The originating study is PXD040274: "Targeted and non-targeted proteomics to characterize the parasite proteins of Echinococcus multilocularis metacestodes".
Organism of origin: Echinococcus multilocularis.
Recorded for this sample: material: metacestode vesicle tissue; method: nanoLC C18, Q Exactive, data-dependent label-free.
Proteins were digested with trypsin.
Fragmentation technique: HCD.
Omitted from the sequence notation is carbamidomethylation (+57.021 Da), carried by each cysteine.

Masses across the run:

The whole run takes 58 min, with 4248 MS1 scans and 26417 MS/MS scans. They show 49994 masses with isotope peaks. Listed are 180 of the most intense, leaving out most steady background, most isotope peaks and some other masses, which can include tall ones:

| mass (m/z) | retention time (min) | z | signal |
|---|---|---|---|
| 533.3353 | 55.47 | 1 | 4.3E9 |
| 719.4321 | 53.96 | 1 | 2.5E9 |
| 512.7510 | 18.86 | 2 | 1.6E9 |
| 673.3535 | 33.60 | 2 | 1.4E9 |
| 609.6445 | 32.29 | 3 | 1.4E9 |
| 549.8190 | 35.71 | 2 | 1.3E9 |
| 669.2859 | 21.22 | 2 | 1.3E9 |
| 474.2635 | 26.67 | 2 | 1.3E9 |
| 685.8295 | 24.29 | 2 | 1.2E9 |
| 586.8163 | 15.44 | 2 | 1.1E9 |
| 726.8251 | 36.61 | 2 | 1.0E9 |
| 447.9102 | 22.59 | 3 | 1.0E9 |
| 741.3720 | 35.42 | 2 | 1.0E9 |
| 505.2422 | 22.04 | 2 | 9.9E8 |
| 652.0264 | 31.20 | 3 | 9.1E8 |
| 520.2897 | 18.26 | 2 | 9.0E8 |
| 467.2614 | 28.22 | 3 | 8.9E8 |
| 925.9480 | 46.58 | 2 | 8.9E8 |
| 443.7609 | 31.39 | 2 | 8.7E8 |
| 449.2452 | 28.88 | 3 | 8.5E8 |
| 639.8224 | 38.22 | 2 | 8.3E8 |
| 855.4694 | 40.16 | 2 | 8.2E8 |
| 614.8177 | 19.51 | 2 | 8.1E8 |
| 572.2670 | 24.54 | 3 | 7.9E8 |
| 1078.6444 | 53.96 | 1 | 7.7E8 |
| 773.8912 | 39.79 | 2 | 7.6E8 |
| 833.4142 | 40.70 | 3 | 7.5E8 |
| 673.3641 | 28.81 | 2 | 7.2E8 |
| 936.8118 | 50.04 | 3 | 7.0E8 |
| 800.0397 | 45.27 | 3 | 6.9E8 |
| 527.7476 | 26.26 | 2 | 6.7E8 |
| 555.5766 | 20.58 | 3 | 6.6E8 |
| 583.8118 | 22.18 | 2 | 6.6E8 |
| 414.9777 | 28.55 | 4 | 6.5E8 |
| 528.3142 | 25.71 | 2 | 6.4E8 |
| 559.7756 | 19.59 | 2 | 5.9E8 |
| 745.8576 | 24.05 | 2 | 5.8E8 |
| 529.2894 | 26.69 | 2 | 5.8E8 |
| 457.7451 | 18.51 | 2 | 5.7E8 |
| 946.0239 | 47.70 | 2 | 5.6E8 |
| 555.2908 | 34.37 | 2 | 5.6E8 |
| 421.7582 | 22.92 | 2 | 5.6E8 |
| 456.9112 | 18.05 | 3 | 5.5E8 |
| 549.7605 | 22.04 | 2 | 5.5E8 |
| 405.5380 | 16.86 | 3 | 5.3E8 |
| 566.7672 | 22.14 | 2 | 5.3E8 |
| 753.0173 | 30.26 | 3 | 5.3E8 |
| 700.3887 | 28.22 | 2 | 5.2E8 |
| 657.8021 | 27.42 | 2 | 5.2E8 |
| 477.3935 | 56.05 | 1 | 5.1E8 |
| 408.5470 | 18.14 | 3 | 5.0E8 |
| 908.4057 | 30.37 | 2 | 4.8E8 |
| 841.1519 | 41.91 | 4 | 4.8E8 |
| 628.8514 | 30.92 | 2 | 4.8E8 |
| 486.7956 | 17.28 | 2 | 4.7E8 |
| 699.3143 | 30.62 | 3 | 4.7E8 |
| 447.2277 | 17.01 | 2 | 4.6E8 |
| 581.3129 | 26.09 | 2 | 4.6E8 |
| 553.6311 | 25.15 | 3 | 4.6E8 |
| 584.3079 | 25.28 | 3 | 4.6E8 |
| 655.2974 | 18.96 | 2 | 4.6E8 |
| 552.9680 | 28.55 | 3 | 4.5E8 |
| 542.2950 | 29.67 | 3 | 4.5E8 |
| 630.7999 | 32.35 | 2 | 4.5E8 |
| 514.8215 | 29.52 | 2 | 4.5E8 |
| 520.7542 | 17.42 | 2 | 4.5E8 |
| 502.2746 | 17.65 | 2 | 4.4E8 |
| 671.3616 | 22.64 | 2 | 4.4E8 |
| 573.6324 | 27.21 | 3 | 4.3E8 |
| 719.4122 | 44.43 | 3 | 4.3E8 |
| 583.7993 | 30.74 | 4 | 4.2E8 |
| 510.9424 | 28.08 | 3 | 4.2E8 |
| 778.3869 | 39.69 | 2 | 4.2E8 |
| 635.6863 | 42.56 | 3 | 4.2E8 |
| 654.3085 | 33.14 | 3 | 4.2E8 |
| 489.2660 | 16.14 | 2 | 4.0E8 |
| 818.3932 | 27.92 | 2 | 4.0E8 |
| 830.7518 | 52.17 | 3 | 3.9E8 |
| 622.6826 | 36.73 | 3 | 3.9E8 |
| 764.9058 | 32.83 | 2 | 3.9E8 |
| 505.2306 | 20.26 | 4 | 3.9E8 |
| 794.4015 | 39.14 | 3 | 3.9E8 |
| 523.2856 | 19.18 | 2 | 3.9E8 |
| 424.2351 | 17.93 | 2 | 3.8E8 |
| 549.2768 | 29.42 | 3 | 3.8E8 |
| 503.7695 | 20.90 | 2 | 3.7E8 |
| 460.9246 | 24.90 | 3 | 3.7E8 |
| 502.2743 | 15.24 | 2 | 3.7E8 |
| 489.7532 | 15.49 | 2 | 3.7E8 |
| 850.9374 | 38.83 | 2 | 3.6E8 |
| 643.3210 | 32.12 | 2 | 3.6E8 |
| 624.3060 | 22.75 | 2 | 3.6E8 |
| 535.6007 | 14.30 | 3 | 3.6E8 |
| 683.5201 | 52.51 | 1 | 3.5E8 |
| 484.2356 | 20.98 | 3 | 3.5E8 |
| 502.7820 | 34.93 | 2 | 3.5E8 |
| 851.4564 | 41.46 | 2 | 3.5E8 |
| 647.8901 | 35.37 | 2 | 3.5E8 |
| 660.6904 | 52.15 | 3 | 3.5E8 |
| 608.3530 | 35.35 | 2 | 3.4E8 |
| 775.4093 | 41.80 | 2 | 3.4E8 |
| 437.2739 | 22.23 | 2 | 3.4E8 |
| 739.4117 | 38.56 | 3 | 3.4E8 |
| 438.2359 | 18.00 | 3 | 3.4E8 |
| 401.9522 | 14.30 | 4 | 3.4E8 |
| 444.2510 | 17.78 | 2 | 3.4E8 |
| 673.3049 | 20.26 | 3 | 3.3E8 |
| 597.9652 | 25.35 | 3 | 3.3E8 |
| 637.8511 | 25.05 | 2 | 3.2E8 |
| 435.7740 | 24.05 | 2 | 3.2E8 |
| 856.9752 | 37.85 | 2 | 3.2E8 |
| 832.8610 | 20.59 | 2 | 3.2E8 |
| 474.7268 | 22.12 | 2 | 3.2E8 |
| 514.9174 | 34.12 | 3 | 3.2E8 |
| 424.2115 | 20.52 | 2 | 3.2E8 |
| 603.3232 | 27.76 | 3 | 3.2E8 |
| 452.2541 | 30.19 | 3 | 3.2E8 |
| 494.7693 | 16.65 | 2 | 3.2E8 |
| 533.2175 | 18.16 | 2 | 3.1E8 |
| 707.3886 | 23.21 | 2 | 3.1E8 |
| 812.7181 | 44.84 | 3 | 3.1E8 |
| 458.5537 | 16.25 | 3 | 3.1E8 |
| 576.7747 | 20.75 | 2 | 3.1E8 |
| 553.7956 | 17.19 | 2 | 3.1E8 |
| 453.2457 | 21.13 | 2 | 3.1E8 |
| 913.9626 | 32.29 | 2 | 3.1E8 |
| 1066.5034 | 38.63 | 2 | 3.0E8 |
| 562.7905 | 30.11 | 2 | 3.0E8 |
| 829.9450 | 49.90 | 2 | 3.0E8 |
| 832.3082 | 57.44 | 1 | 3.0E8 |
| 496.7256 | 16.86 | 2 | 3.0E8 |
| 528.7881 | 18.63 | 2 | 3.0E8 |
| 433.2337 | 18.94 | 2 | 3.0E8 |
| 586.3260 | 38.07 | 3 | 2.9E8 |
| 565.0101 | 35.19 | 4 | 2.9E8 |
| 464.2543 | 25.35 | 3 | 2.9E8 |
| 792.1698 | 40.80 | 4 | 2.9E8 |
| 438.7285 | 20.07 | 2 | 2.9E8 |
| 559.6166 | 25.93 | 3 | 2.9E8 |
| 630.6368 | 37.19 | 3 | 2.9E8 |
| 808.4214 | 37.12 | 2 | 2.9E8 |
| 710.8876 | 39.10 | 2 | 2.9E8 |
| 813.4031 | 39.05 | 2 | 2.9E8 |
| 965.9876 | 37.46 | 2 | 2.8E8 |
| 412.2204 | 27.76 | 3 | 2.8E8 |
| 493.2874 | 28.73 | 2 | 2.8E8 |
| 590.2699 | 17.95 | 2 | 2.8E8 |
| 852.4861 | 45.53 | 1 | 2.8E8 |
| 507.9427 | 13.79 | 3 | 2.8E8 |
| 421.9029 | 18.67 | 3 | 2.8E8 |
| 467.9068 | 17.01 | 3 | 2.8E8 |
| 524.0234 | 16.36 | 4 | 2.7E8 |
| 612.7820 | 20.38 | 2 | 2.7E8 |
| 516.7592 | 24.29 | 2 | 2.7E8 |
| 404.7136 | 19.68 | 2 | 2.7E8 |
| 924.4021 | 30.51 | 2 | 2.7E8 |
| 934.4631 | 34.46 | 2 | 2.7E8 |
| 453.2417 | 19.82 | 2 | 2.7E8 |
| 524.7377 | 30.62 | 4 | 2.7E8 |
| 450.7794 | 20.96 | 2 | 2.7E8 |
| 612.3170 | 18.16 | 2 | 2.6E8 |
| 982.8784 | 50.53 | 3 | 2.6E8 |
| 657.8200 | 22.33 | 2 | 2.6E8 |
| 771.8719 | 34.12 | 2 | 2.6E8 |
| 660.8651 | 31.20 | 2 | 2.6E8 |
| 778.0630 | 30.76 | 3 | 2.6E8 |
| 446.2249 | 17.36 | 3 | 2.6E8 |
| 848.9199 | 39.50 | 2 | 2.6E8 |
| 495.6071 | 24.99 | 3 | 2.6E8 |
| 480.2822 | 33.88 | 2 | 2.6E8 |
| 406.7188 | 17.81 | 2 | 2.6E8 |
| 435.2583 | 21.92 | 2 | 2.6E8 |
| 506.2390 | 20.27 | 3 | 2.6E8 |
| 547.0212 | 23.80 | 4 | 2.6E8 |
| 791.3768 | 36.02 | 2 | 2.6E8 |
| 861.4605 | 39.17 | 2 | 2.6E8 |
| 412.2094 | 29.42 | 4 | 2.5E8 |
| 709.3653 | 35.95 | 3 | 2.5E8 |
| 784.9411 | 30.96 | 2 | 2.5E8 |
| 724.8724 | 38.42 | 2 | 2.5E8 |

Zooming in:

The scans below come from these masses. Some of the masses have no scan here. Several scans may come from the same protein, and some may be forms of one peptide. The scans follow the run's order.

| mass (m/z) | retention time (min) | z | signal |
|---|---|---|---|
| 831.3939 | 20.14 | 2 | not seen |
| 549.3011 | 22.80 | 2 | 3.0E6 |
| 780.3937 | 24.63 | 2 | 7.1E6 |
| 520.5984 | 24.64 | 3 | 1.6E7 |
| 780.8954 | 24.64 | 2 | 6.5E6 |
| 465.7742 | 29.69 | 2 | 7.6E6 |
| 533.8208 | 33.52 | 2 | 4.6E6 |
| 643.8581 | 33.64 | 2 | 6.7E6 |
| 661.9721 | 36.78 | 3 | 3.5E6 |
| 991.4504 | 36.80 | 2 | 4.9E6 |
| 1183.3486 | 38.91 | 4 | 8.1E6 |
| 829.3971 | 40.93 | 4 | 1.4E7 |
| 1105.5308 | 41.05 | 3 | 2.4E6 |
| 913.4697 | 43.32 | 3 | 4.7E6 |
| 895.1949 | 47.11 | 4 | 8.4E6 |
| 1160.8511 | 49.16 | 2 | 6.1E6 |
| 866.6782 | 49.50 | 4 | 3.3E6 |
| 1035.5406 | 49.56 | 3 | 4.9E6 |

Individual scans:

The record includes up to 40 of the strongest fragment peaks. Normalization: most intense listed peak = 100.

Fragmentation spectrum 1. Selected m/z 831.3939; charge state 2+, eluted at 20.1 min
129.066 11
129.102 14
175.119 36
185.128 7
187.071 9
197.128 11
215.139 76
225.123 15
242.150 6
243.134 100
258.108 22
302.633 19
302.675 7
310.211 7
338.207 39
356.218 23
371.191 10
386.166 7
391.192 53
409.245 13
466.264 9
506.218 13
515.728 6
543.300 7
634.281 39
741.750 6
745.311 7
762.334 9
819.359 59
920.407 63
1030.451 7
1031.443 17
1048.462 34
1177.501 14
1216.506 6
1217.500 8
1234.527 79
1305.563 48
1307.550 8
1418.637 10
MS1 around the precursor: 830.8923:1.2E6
Suggested sequence: ELLAGEQTGQGADSER as its M+1 isotope
Conf.: high, 99%
Protein: Ankyrin 23:unc44 (EmuJ_000467200, A0A068XYE0)
Fragment ions:
m/z 243.134: b2
m/z 1234.527: y12
m/z 215.139: a2
m/z 920.407: y9
m/z 819.359: y8
m/z 391.192: y3
m/z 1305.563: y13
m/z 634.281: y6
m/z 338.207: b3-H2O
m/z 175.119: y1
m/z 1048.462: y10
m/z 356.218: b3
m/z 258.108: int. EQ
m/z 1031.443: y10-NH3
m/z 225.123: b2-H2O
m/z 1177.501: y11
m/z 409.245: b4-H2O
m/z 506.218: y4
m/z 129.066: int. AG
m/z 1418.637: y14
m/z 371.191: int. LAGE
m/z 187.071: int. GE
m/z 762.334: y7
m/z 466.264: b5-H2O
m/z 1217.500: y12-NH3
m/z 185.128: int. LA
m/z 386.166: int. AGEQ
m/z 745.311: y7-NH3
m/z 1030.451: y10-H2O
m/z 1216.506: y12-H2O
m/z 515.728: y10-H2O^2
m/z 242.150: int. LAG

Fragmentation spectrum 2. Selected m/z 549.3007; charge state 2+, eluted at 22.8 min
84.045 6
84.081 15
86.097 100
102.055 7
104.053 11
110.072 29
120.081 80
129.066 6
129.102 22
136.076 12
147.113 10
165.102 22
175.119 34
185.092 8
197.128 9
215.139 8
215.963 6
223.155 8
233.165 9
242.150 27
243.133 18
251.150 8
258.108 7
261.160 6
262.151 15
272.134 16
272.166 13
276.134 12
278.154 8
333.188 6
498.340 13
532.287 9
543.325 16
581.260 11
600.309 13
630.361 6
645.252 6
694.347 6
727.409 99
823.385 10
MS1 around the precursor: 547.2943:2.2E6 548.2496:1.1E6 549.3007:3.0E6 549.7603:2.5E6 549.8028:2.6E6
Suggested sequence: GALEPSPITGR
Conf.: high, 99%
Protein: Anoctamin (EmuJ_000989800, A0A068YC97)
Fragment ions:
m/z 86.097: imm(L/I)
m/z 727.409: y7
m/z 175.119: y1
m/z 242.150: b3
m/z 243.133: int. LE
m/z 543.325: y5
m/z 272.166: y5^2
m/z 197.128: int. IT-H2O
m/z 185.092: int. PS
m/z 215.139: int. IT
m/z 102.055: imm(E)
m/z 84.045: imm(E-H2O)
m/z 630.361: y6
m/z 129.066: b2
m/z 333.188: y3

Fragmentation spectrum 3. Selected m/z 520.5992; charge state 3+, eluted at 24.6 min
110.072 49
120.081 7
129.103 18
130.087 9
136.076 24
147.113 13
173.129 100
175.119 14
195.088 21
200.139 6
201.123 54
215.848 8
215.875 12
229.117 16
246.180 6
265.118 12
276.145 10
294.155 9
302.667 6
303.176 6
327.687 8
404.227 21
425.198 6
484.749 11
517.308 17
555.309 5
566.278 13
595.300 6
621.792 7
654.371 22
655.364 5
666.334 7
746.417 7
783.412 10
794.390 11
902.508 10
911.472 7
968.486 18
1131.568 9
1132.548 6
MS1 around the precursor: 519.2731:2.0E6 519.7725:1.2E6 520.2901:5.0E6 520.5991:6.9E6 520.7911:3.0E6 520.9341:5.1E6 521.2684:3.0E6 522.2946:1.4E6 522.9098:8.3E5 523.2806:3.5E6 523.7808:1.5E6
Suggested sequence: SLVEYGGAEHLTQR
Conf.: high, 99%
Protein: Ankyrin repeat domain containing protein (EmuJ_000151300, A0A087VZT6)
Fragment ions:
m/z 173.129: a2
m/z 201.123: b2
m/z 110.072: imm(H)
m/z 136.076: imm(Y)
m/z 654.371: y5
m/z 404.227: y3
m/z 968.486: y9
m/z 517.308: y4
m/z 229.117: int. VE
m/z 175.119: y1
m/z 566.278: y10^2
m/z 484.749: y9^2
m/z 783.412: y6
m/z 1131.568: y10
m/z 327.687: y5^2
m/z 621.792: y11-H2O^2
m/z 911.472: y8
m/z 303.176: y2
Probably co-isolated: HGVMIGAQVK, charge 2, m/z 520.29; its peaks: y1 147.113, b2 195.088, y2 246.180, b3 294.155, b4 425.198, b6 595.300, y9 902.508

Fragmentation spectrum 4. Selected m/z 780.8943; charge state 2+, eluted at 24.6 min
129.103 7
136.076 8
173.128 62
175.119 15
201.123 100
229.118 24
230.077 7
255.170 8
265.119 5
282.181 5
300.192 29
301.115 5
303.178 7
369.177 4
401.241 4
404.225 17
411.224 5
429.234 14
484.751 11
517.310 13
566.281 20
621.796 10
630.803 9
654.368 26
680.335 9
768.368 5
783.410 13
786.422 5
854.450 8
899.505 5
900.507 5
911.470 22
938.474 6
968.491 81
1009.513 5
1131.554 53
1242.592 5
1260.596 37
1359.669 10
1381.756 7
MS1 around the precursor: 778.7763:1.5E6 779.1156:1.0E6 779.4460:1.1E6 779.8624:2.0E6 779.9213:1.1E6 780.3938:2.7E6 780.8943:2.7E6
Suggested sequence: SLVEYGGAEHLTQR as its M+1 isotope
Conf.: high, 99%
Protein: Ankyrin repeat domain containing protein (EmuJ_000151300, A0A087VZT6)
Fragment ions:
m/z 201.123: b2
m/z 968.491: y9
m/z 173.128: a2
m/z 1131.554: y10
m/z 1260.596: y11
m/z 300.192: b3
m/z 654.368: y5
m/z 229.118: int. VE
m/z 911.470: y8
m/z 566.281: y10^2
m/z 404.225: y3
m/z 175.119: y1
m/z 429.234: b4
m/z 783.410: y6
m/z 517.310: y4
m/z 484.751: y9^2
m/z 621.796: y11-H2O^2
m/z 1359.669: y12
m/z 680.335: y12^2
m/z 630.803: y11^2
m/z 854.450: y7
m/z 136.076: imm(Y)
m/z 303.178: y2
m/z 1242.592: y11-H2O
m/z 282.181: b3-H2O
m/z 411.224: b4-H2O
m/z 401.241: a4

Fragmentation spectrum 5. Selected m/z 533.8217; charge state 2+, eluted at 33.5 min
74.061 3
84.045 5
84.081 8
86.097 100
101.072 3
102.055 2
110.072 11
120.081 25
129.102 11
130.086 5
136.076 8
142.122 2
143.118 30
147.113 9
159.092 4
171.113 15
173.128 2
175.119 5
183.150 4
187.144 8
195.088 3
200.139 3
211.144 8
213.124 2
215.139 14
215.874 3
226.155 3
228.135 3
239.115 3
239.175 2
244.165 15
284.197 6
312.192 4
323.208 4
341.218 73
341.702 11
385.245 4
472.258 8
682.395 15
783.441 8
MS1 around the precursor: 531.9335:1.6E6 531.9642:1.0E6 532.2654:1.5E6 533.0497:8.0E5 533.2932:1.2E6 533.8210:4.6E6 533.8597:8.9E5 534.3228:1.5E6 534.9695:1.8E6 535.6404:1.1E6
Suggested sequence: unknown

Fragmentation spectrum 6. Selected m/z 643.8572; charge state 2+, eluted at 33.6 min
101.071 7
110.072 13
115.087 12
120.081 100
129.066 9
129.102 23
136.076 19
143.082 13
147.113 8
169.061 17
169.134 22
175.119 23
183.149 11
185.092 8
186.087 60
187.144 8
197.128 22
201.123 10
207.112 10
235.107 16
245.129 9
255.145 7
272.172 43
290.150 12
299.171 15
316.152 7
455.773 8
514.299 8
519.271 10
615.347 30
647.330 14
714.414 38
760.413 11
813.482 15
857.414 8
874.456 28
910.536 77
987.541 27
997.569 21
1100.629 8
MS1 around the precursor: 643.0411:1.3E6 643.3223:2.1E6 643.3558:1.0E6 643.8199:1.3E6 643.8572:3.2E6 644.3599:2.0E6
Suggested sequence: AAFSPVVTLEPR
Conf.: high, 99%
Protein: Ankyrin 23:unc44 (EmuJ_000467200, A0A068XYE0)
Fragment ions:
m/z 120.081: imm(F)
m/z 910.536: y8
m/z 272.172: y2
m/z 714.414: y6
m/z 615.347: y5
m/z 175.119: y1
m/z 169.134: int. PV-CO
m/z 197.128: int. PV
m/z 997.569: y9
m/z 235.107: int. FS
m/z 813.482: y7
m/z 143.082: b2
m/z 115.087: a2
m/z 290.150: b3
m/z 207.112: int. FS-CO
m/z 201.123: int. VT
m/z 185.092: int. SP
m/z 514.299: y4
m/z 455.773: y8^2
m/z 255.145: y2-NH3

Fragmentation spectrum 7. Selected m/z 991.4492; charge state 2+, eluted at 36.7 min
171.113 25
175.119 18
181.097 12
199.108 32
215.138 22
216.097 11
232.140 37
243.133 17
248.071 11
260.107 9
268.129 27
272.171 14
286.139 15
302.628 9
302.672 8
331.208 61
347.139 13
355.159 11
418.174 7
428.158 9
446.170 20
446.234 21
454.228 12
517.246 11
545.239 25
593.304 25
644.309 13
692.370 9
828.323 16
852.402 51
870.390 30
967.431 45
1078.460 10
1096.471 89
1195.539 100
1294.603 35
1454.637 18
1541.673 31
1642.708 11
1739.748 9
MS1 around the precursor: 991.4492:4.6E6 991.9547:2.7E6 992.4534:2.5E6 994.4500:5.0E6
Suggested sequence: IEPTSCVVEDCVFDVGR
Conf.: high, 99%
Protein: Ankyrin repeat domain containing protein (EmuJ_000151300, A0A087VZT6)
Fragment ions:
m/z 1195.539: y10
m/z 1096.471: y9
m/z 331.208: y3
m/z 852.402: y7
m/z 967.431: y8
m/z 232.140: y2
m/z 1294.603: y11
m/z 199.108: int. PT
m/z 1541.673: y13
m/z 870.390: y15^2
m/z 268.129: int. PTS-H2O
m/z 593.304: y5
m/z 171.113: int. PT-CO
m/z 545.239: int. PTSCV
m/z 215.138: a2
m/z 446.234: y4
m/z 446.170: int. PTSC
m/z 175.119: y1
m/z 1454.637: y12
m/z 243.133: b2
m/z 286.139: int. PTS
m/z 644.309: int. PTSCVV
m/z 347.139: int. SCV
m/z 181.097: int. PT-H2O
m/z 248.071: int. SC
m/z 1642.708: y14
m/z 1078.460: y9-H2O
m/z 692.370: y6
m/z 260.107: int. CV

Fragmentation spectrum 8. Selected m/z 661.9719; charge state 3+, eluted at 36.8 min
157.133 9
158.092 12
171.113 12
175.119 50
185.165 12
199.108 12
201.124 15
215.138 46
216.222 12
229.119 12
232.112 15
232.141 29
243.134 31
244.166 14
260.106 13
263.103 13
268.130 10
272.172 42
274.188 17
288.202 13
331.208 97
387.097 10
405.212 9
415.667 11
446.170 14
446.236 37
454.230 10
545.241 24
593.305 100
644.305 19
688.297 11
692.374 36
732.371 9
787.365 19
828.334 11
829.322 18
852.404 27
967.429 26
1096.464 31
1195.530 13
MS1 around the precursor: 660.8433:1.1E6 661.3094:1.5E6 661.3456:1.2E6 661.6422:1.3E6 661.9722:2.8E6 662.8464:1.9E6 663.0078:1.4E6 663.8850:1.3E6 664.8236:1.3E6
Suggested sequence: IEPTSCVVEDCVFDVGR as its M+2 isotope
Conf.: high, 99%
Protein: Ankyrin repeat domain containing protein (EmuJ_000151300, A0A087VZT6)
Fragment ions:
m/z 593.305: y5
m/z 331.208: y3
m/z 175.119: y1
m/z 215.138: a2
m/z 446.236: y4
m/z 692.374: y6
m/z 1096.464: y9
m/z 243.134: b2
m/z 232.141: y2
m/z 852.404: y7
m/z 967.429: y8
m/z 545.241: int. PTSCV
m/z 787.365: b7
m/z 644.305: int. PTSCVV
m/z 232.112: int. CV-CO
m/z 201.124: int. VE-CO
m/z 446.170: int. PTSC
m/z 1195.530: y10
m/z 263.103: int. FD
m/z 260.106: int. CV
m/z 199.108: int. PT
m/z 171.113: int. PT-CO
m/z 158.092: y1-NH3
m/z 229.119: int. VE
m/z 688.297: b6

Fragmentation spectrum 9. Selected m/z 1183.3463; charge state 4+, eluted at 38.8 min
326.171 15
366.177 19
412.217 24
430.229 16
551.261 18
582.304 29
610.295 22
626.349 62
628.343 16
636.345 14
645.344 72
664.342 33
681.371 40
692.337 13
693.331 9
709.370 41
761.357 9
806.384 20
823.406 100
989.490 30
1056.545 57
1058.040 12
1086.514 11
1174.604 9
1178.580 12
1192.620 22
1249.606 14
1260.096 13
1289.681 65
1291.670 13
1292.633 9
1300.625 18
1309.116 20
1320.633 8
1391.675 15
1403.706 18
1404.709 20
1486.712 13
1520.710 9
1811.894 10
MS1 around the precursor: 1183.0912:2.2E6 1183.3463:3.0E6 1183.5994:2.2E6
Suggested sequence: no confident match

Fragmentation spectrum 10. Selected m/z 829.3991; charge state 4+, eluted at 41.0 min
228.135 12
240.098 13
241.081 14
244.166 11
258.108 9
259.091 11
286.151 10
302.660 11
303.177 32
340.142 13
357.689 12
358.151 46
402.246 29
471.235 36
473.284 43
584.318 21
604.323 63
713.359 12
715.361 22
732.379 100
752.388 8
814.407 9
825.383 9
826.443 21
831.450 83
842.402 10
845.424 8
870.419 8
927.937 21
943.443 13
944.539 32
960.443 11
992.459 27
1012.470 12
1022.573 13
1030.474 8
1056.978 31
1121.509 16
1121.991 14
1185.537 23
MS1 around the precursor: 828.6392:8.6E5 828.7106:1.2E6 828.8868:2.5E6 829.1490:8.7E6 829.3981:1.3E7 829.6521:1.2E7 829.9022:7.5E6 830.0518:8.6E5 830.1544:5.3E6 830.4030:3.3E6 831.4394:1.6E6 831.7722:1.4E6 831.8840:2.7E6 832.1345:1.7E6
Suggested sequence: GYHLIEETSPGHFGTIDEEEQLVQMAVQR as its M+1 isotope
Conf.: high, 98%
Protein: Ankyrin repeat domain containing protein (EmuJ_000151300, A0A087VZT6)
Fragment ions:
m/z 732.379: y6
m/z 831.450: y7
m/z 604.323: y5
m/z 358.151: b3
m/z 473.284: y4
m/z 471.235: b4
m/z 303.177: y2
m/z 944.539: y8
m/z 1056.978: b19^2
m/z 402.246: y3
m/z 992.459: b18^2
m/z 1185.537: b21^2
m/z 715.361: y6-NH3
m/z 584.318: b5
m/z 927.937: b17^2
m/z 1121.509: b20^2
m/z 241.081: int. EE-H2O
m/z 943.443: b8
m/z 340.142: b3-H2O
m/z 240.098: int. EQ-H2O
m/z 1012.470: b9-H2O
m/z 228.135: int. VQ
m/z 713.359: b6
m/z 259.091: int. EE
m/z 842.402: b7
m/z 286.151: y2-NH3
m/z 814.407: a7
m/z 258.108: int. EQ
m/z 1030.474: b9
m/z 870.419: b16^2

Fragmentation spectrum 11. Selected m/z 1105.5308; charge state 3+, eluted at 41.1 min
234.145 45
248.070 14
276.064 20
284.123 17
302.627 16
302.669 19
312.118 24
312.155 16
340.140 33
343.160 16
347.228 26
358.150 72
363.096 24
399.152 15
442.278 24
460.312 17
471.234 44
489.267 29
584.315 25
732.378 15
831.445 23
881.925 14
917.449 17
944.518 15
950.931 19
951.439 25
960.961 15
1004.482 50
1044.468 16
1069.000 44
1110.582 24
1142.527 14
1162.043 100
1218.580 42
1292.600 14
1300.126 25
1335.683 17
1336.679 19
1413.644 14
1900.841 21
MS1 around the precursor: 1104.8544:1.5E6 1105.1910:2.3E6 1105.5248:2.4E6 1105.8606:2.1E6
Suggested sequence: GYHLIEETSPGHFGTIDEEEQLVQMAVQR as its M+1 isotope
Conf.: fairly high, 90%
Protein: Ankyrin repeat domain containing protein (EmuJ_000151300, A0A087VZT6)
Fragment ions:
m/z 358.150: b3
m/z 471.234: b4
m/z 340.140: b3-H2O
m/z 584.315: b5
m/z 831.445: y7
m/z 302.669: y5^2
m/z 343.160: int. TSPG
m/z 732.378: y6
m/z 944.518: y8
m/z 1413.644: y25-NH3^2
m/z 1292.600: y23-NH3^2

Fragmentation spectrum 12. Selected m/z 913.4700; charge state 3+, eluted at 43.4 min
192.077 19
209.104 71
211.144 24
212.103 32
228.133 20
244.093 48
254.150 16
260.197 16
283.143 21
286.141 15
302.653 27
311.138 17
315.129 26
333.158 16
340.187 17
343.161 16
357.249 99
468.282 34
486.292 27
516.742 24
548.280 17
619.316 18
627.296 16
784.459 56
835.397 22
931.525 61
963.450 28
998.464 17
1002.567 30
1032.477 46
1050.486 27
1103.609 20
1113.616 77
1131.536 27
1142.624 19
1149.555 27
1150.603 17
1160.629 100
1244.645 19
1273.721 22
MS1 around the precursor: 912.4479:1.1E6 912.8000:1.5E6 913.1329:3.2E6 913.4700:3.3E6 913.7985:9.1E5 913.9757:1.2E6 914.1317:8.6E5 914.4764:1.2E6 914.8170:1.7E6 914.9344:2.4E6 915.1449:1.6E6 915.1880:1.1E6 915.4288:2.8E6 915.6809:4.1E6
Suggested sequence: AHPLEATDQSVQDALGTAFGQIEPLK as its M+2 isotope
Conf.: high, 99%
Protein: Ankyrin 23:unc44 (EmuJ_000467200, A0A068XYE0)
Fragment ions:
m/z 1160.629: y11
m/z 357.249: y3
m/z 209.104: b2
m/z 931.525: y8
m/z 784.459: y7
m/z 244.093: int. DQ
m/z 1032.477: b10-H2O
m/z 468.282: y4-H2O
m/z 1002.567: y9
m/z 963.450: b9
m/z 486.292: y4
m/z 1149.555: b11
m/z 1050.486: b10
m/z 1131.536: b11-H2O
m/z 315.129: int. QDA
m/z 516.742: b10-H2O^2
m/z 211.144: int. PL
m/z 1273.721: y12
m/z 835.397: b8
m/z 1103.609: y10
m/z 228.133: int. VQ
m/z 1142.624: y11-H2O
m/z 619.316: b6
m/z 340.187: int. PLE
m/z 548.280: b5
m/z 260.197: y2
m/z 627.296: int. PLEATD
m/z 343.161: int. VQD
m/z 333.158: int. FGQ

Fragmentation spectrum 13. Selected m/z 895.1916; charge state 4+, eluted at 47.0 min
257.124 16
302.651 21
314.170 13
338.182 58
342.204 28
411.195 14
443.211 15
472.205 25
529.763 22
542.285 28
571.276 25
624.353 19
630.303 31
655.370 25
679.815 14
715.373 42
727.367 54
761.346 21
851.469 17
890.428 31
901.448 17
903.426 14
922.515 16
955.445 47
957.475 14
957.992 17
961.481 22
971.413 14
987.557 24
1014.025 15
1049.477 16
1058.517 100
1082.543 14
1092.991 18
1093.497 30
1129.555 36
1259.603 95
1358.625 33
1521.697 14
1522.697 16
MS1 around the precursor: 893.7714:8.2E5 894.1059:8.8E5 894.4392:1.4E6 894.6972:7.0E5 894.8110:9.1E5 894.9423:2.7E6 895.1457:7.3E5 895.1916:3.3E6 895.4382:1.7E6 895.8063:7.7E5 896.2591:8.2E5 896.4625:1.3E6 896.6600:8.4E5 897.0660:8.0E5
Suggested sequence: VEIPLYHILN(+0.98)ACVTFGNLYGGDAPAYGVVCHR as its M+1 isotope
Conf.: medium, 70%
Other possibilities: VEIPLYHILNACVTFGNLYGGDAPAYGVVCHR as its M+2 isotope [very low, 10%]; VEIPLYHILNACVTFGN(+0.98)LYGGDAPAYGVVCHR as its M+1 isotope [very low, 5%]
Protein: Ankyrin repeat domain containing protein (EmuJ_000151300, A0A087VZT6)
Fragment ions, taking the likeliest candidate:
m/z 1058.517: y9
m/z 727.367: y6
m/z 1129.555: y10
m/z 1358.625: y13
m/z 890.428: y7
m/z 342.204: b3
m/z 472.205: y3
m/z 571.276: y4
m/z 529.763: y9^2
m/z 761.346: y14^2
m/z 624.353: int. PLYHI
m/z 1522.697: y14+i
m/z 679.815: y13^2
m/z 1521.697: y14
m/z 903.426: y17^2

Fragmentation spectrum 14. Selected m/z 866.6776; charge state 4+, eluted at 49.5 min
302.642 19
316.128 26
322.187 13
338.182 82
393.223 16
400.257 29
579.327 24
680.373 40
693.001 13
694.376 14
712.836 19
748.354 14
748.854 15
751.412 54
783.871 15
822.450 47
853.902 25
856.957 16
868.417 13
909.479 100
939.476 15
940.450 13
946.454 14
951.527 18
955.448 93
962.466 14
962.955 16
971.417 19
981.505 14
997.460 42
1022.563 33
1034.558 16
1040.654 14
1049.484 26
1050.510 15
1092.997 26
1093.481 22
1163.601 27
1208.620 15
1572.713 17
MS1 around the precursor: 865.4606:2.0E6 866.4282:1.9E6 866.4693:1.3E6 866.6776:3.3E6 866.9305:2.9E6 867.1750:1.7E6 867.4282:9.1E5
Suggested sequence: LPEDRQEIEANEAAASISTSAADAISAATSVAFR as its M+1 isotope
Conf.: fairly high, 90%
Protein: Ankyrin 23:unc44 (EmuJ_000467200, A0A068XYE0)
Fragment ions:
m/z 909.479: y9
m/z 751.412: y7
m/z 822.450: y8
m/z 680.373: y6
m/z 1022.563: y10
m/z 853.902: b16-H2O^2
m/z 579.327: y5
m/z 712.836: b12^2
m/z 393.223: y3
m/z 962.955: b18^2
m/z 1208.620: y12
m/z 783.871: b14^2
m/z 748.854: b13^2+i
m/z 748.354: b13^2
m/z 981.505: b8
m/z 868.417: b7
m/z 322.187: y2

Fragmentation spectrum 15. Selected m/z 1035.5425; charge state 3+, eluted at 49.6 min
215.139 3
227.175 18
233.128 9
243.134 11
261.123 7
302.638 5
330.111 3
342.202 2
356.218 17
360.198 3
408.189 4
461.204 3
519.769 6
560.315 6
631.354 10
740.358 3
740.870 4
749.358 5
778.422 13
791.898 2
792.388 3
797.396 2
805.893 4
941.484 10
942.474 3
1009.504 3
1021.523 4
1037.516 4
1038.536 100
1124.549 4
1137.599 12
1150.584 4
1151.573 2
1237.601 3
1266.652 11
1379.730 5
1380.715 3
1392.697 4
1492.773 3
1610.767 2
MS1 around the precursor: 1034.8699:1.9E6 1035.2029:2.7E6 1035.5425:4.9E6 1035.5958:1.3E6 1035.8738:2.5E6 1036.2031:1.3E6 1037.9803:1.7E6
Suggested sequence: IIEMSPSSVHFDGPILLEVPYFASIQGR as its M+2 isotope
Conf.: fairly high, 90%
Protein: Ankyrin 23:unc44 (EmuJ_000467200, A0A068XYE0)
Fragment ions:
m/z 1038.536: y9
m/z 227.175: b2
m/z 356.218: b3
m/z 778.422: y7
m/z 1137.599: y10
m/z 243.134: int. IE
m/z 1266.652: y11
m/z 941.484: y8
m/z 631.354: y6
m/z 233.128: int. PY-CO
m/z 261.123: int. PY
m/z 519.769: y9^2
m/z 560.315: y5
m/z 749.358: b14^2
m/z 1379.730: y12
m/z 408.189: int. PYF
m/z 1021.523: y9-NH3
m/z 805.893: b15^2
m/z 360.198: y3
m/z 215.139: int. IE-CO
m/z 461.204: int. IEMS
m/z 740.358: b7-H2O
m/z 342.202: int. LEV
m/z 1610.767: b15

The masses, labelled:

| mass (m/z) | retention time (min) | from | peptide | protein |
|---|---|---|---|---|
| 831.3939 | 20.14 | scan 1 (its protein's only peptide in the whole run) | ELLAGEQTGQGADSER as its M+1 isotope | Ankyrin 23:unc44 (A0A068XYE0) (rests on one peptide) |
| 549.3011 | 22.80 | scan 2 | GALEPSPITGR | Anoctamin (A0A068YC97) |
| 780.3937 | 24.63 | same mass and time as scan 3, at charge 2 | SLVEYGGAEHLTQR | Ankyrin repeat domain containing protein (A0A087VZT6) |
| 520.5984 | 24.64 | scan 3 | SLVEYGGAEHLTQR | Ankyrin repeat domain containing protein (A0A087VZT6) |
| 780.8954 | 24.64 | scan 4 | SLVEYGGAEHLTQR as its M+1 isotope | Ankyrin repeat domain containing protein (A0A087VZT6) |
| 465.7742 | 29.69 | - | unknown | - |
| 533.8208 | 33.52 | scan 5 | unknown | - |
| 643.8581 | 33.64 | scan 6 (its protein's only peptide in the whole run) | AAFSPVVTLEPR | Ankyrin 23:unc44 (A0A068XYE0) (rests on one peptide) |
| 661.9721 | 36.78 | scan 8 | IEPTSCVVEDCVFDVGR as its M+2 isotope | Ankyrin repeat domain containing protein (A0A087VZT6) |
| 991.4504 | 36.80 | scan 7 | IEPTSCVVEDCVFDVGR | Ankyrin repeat domain containing protein (A0A087VZT6) |
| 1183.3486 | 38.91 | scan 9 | unknown | - |
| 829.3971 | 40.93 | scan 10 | GYHLIEETSPGHFGTIDEEEQLVQMAVQR as its M+1 isotope | Ankyrin repeat domain containing protein (A0A087VZT6) |
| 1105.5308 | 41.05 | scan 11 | GYHLIEETSPGHFGTIDEEEQLVQMAVQR as its M+1 isotope | Ankyrin repeat domain containing protein (A0A087VZT6) |
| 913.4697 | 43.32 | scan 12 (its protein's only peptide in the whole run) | AHPLEATDQSVQDALGTAFGQIEPLK as its M+2 isotope | Ankyrin 23:unc44 (A0A068XYE0) (rests on one peptide) |
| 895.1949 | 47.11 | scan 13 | VEIPLYHILN(+0.98)ACVTFGNLYGGDAPAYGVVCHR as its M+1 isotope (uncertain) | Ankyrin repeat domain containing protein (A0A087VZT6) |
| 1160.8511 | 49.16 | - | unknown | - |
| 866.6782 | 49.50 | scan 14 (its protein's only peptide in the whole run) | LPEDRQEIEANEAAASISTSAADAISAATSVAFR as its M+1 isotope | Ankyrin 23:unc44 (A0A068XYE0) (rests on one peptide) |
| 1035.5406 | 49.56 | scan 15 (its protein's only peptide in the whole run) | IIEMSPSSVHFDGPILLEVPYFASIQGR as its M+2 isotope | Ankyrin 23:unc44 (A0A068XYE0) (rests on one peptide) |

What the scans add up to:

- Scans 1, 6, 12, 14 and 15: 5 peptides of Ankyrin 23:unc44 (EmuJ_000467200, A0A068XYE0). These scans cover residues 1027-1054, 1071-1096, 1178-1189, 1299-1332 and 1521-1536 of its 4987 residues.
- Scans 3, 4, 7, 8, 10, 11 and 13: 4 peptides of Ankyrin repeat domain containing protein (EmuJ_000151300, A0A087VZT6). These scans cover residues 454-485 and 512-571 of its 679 residues.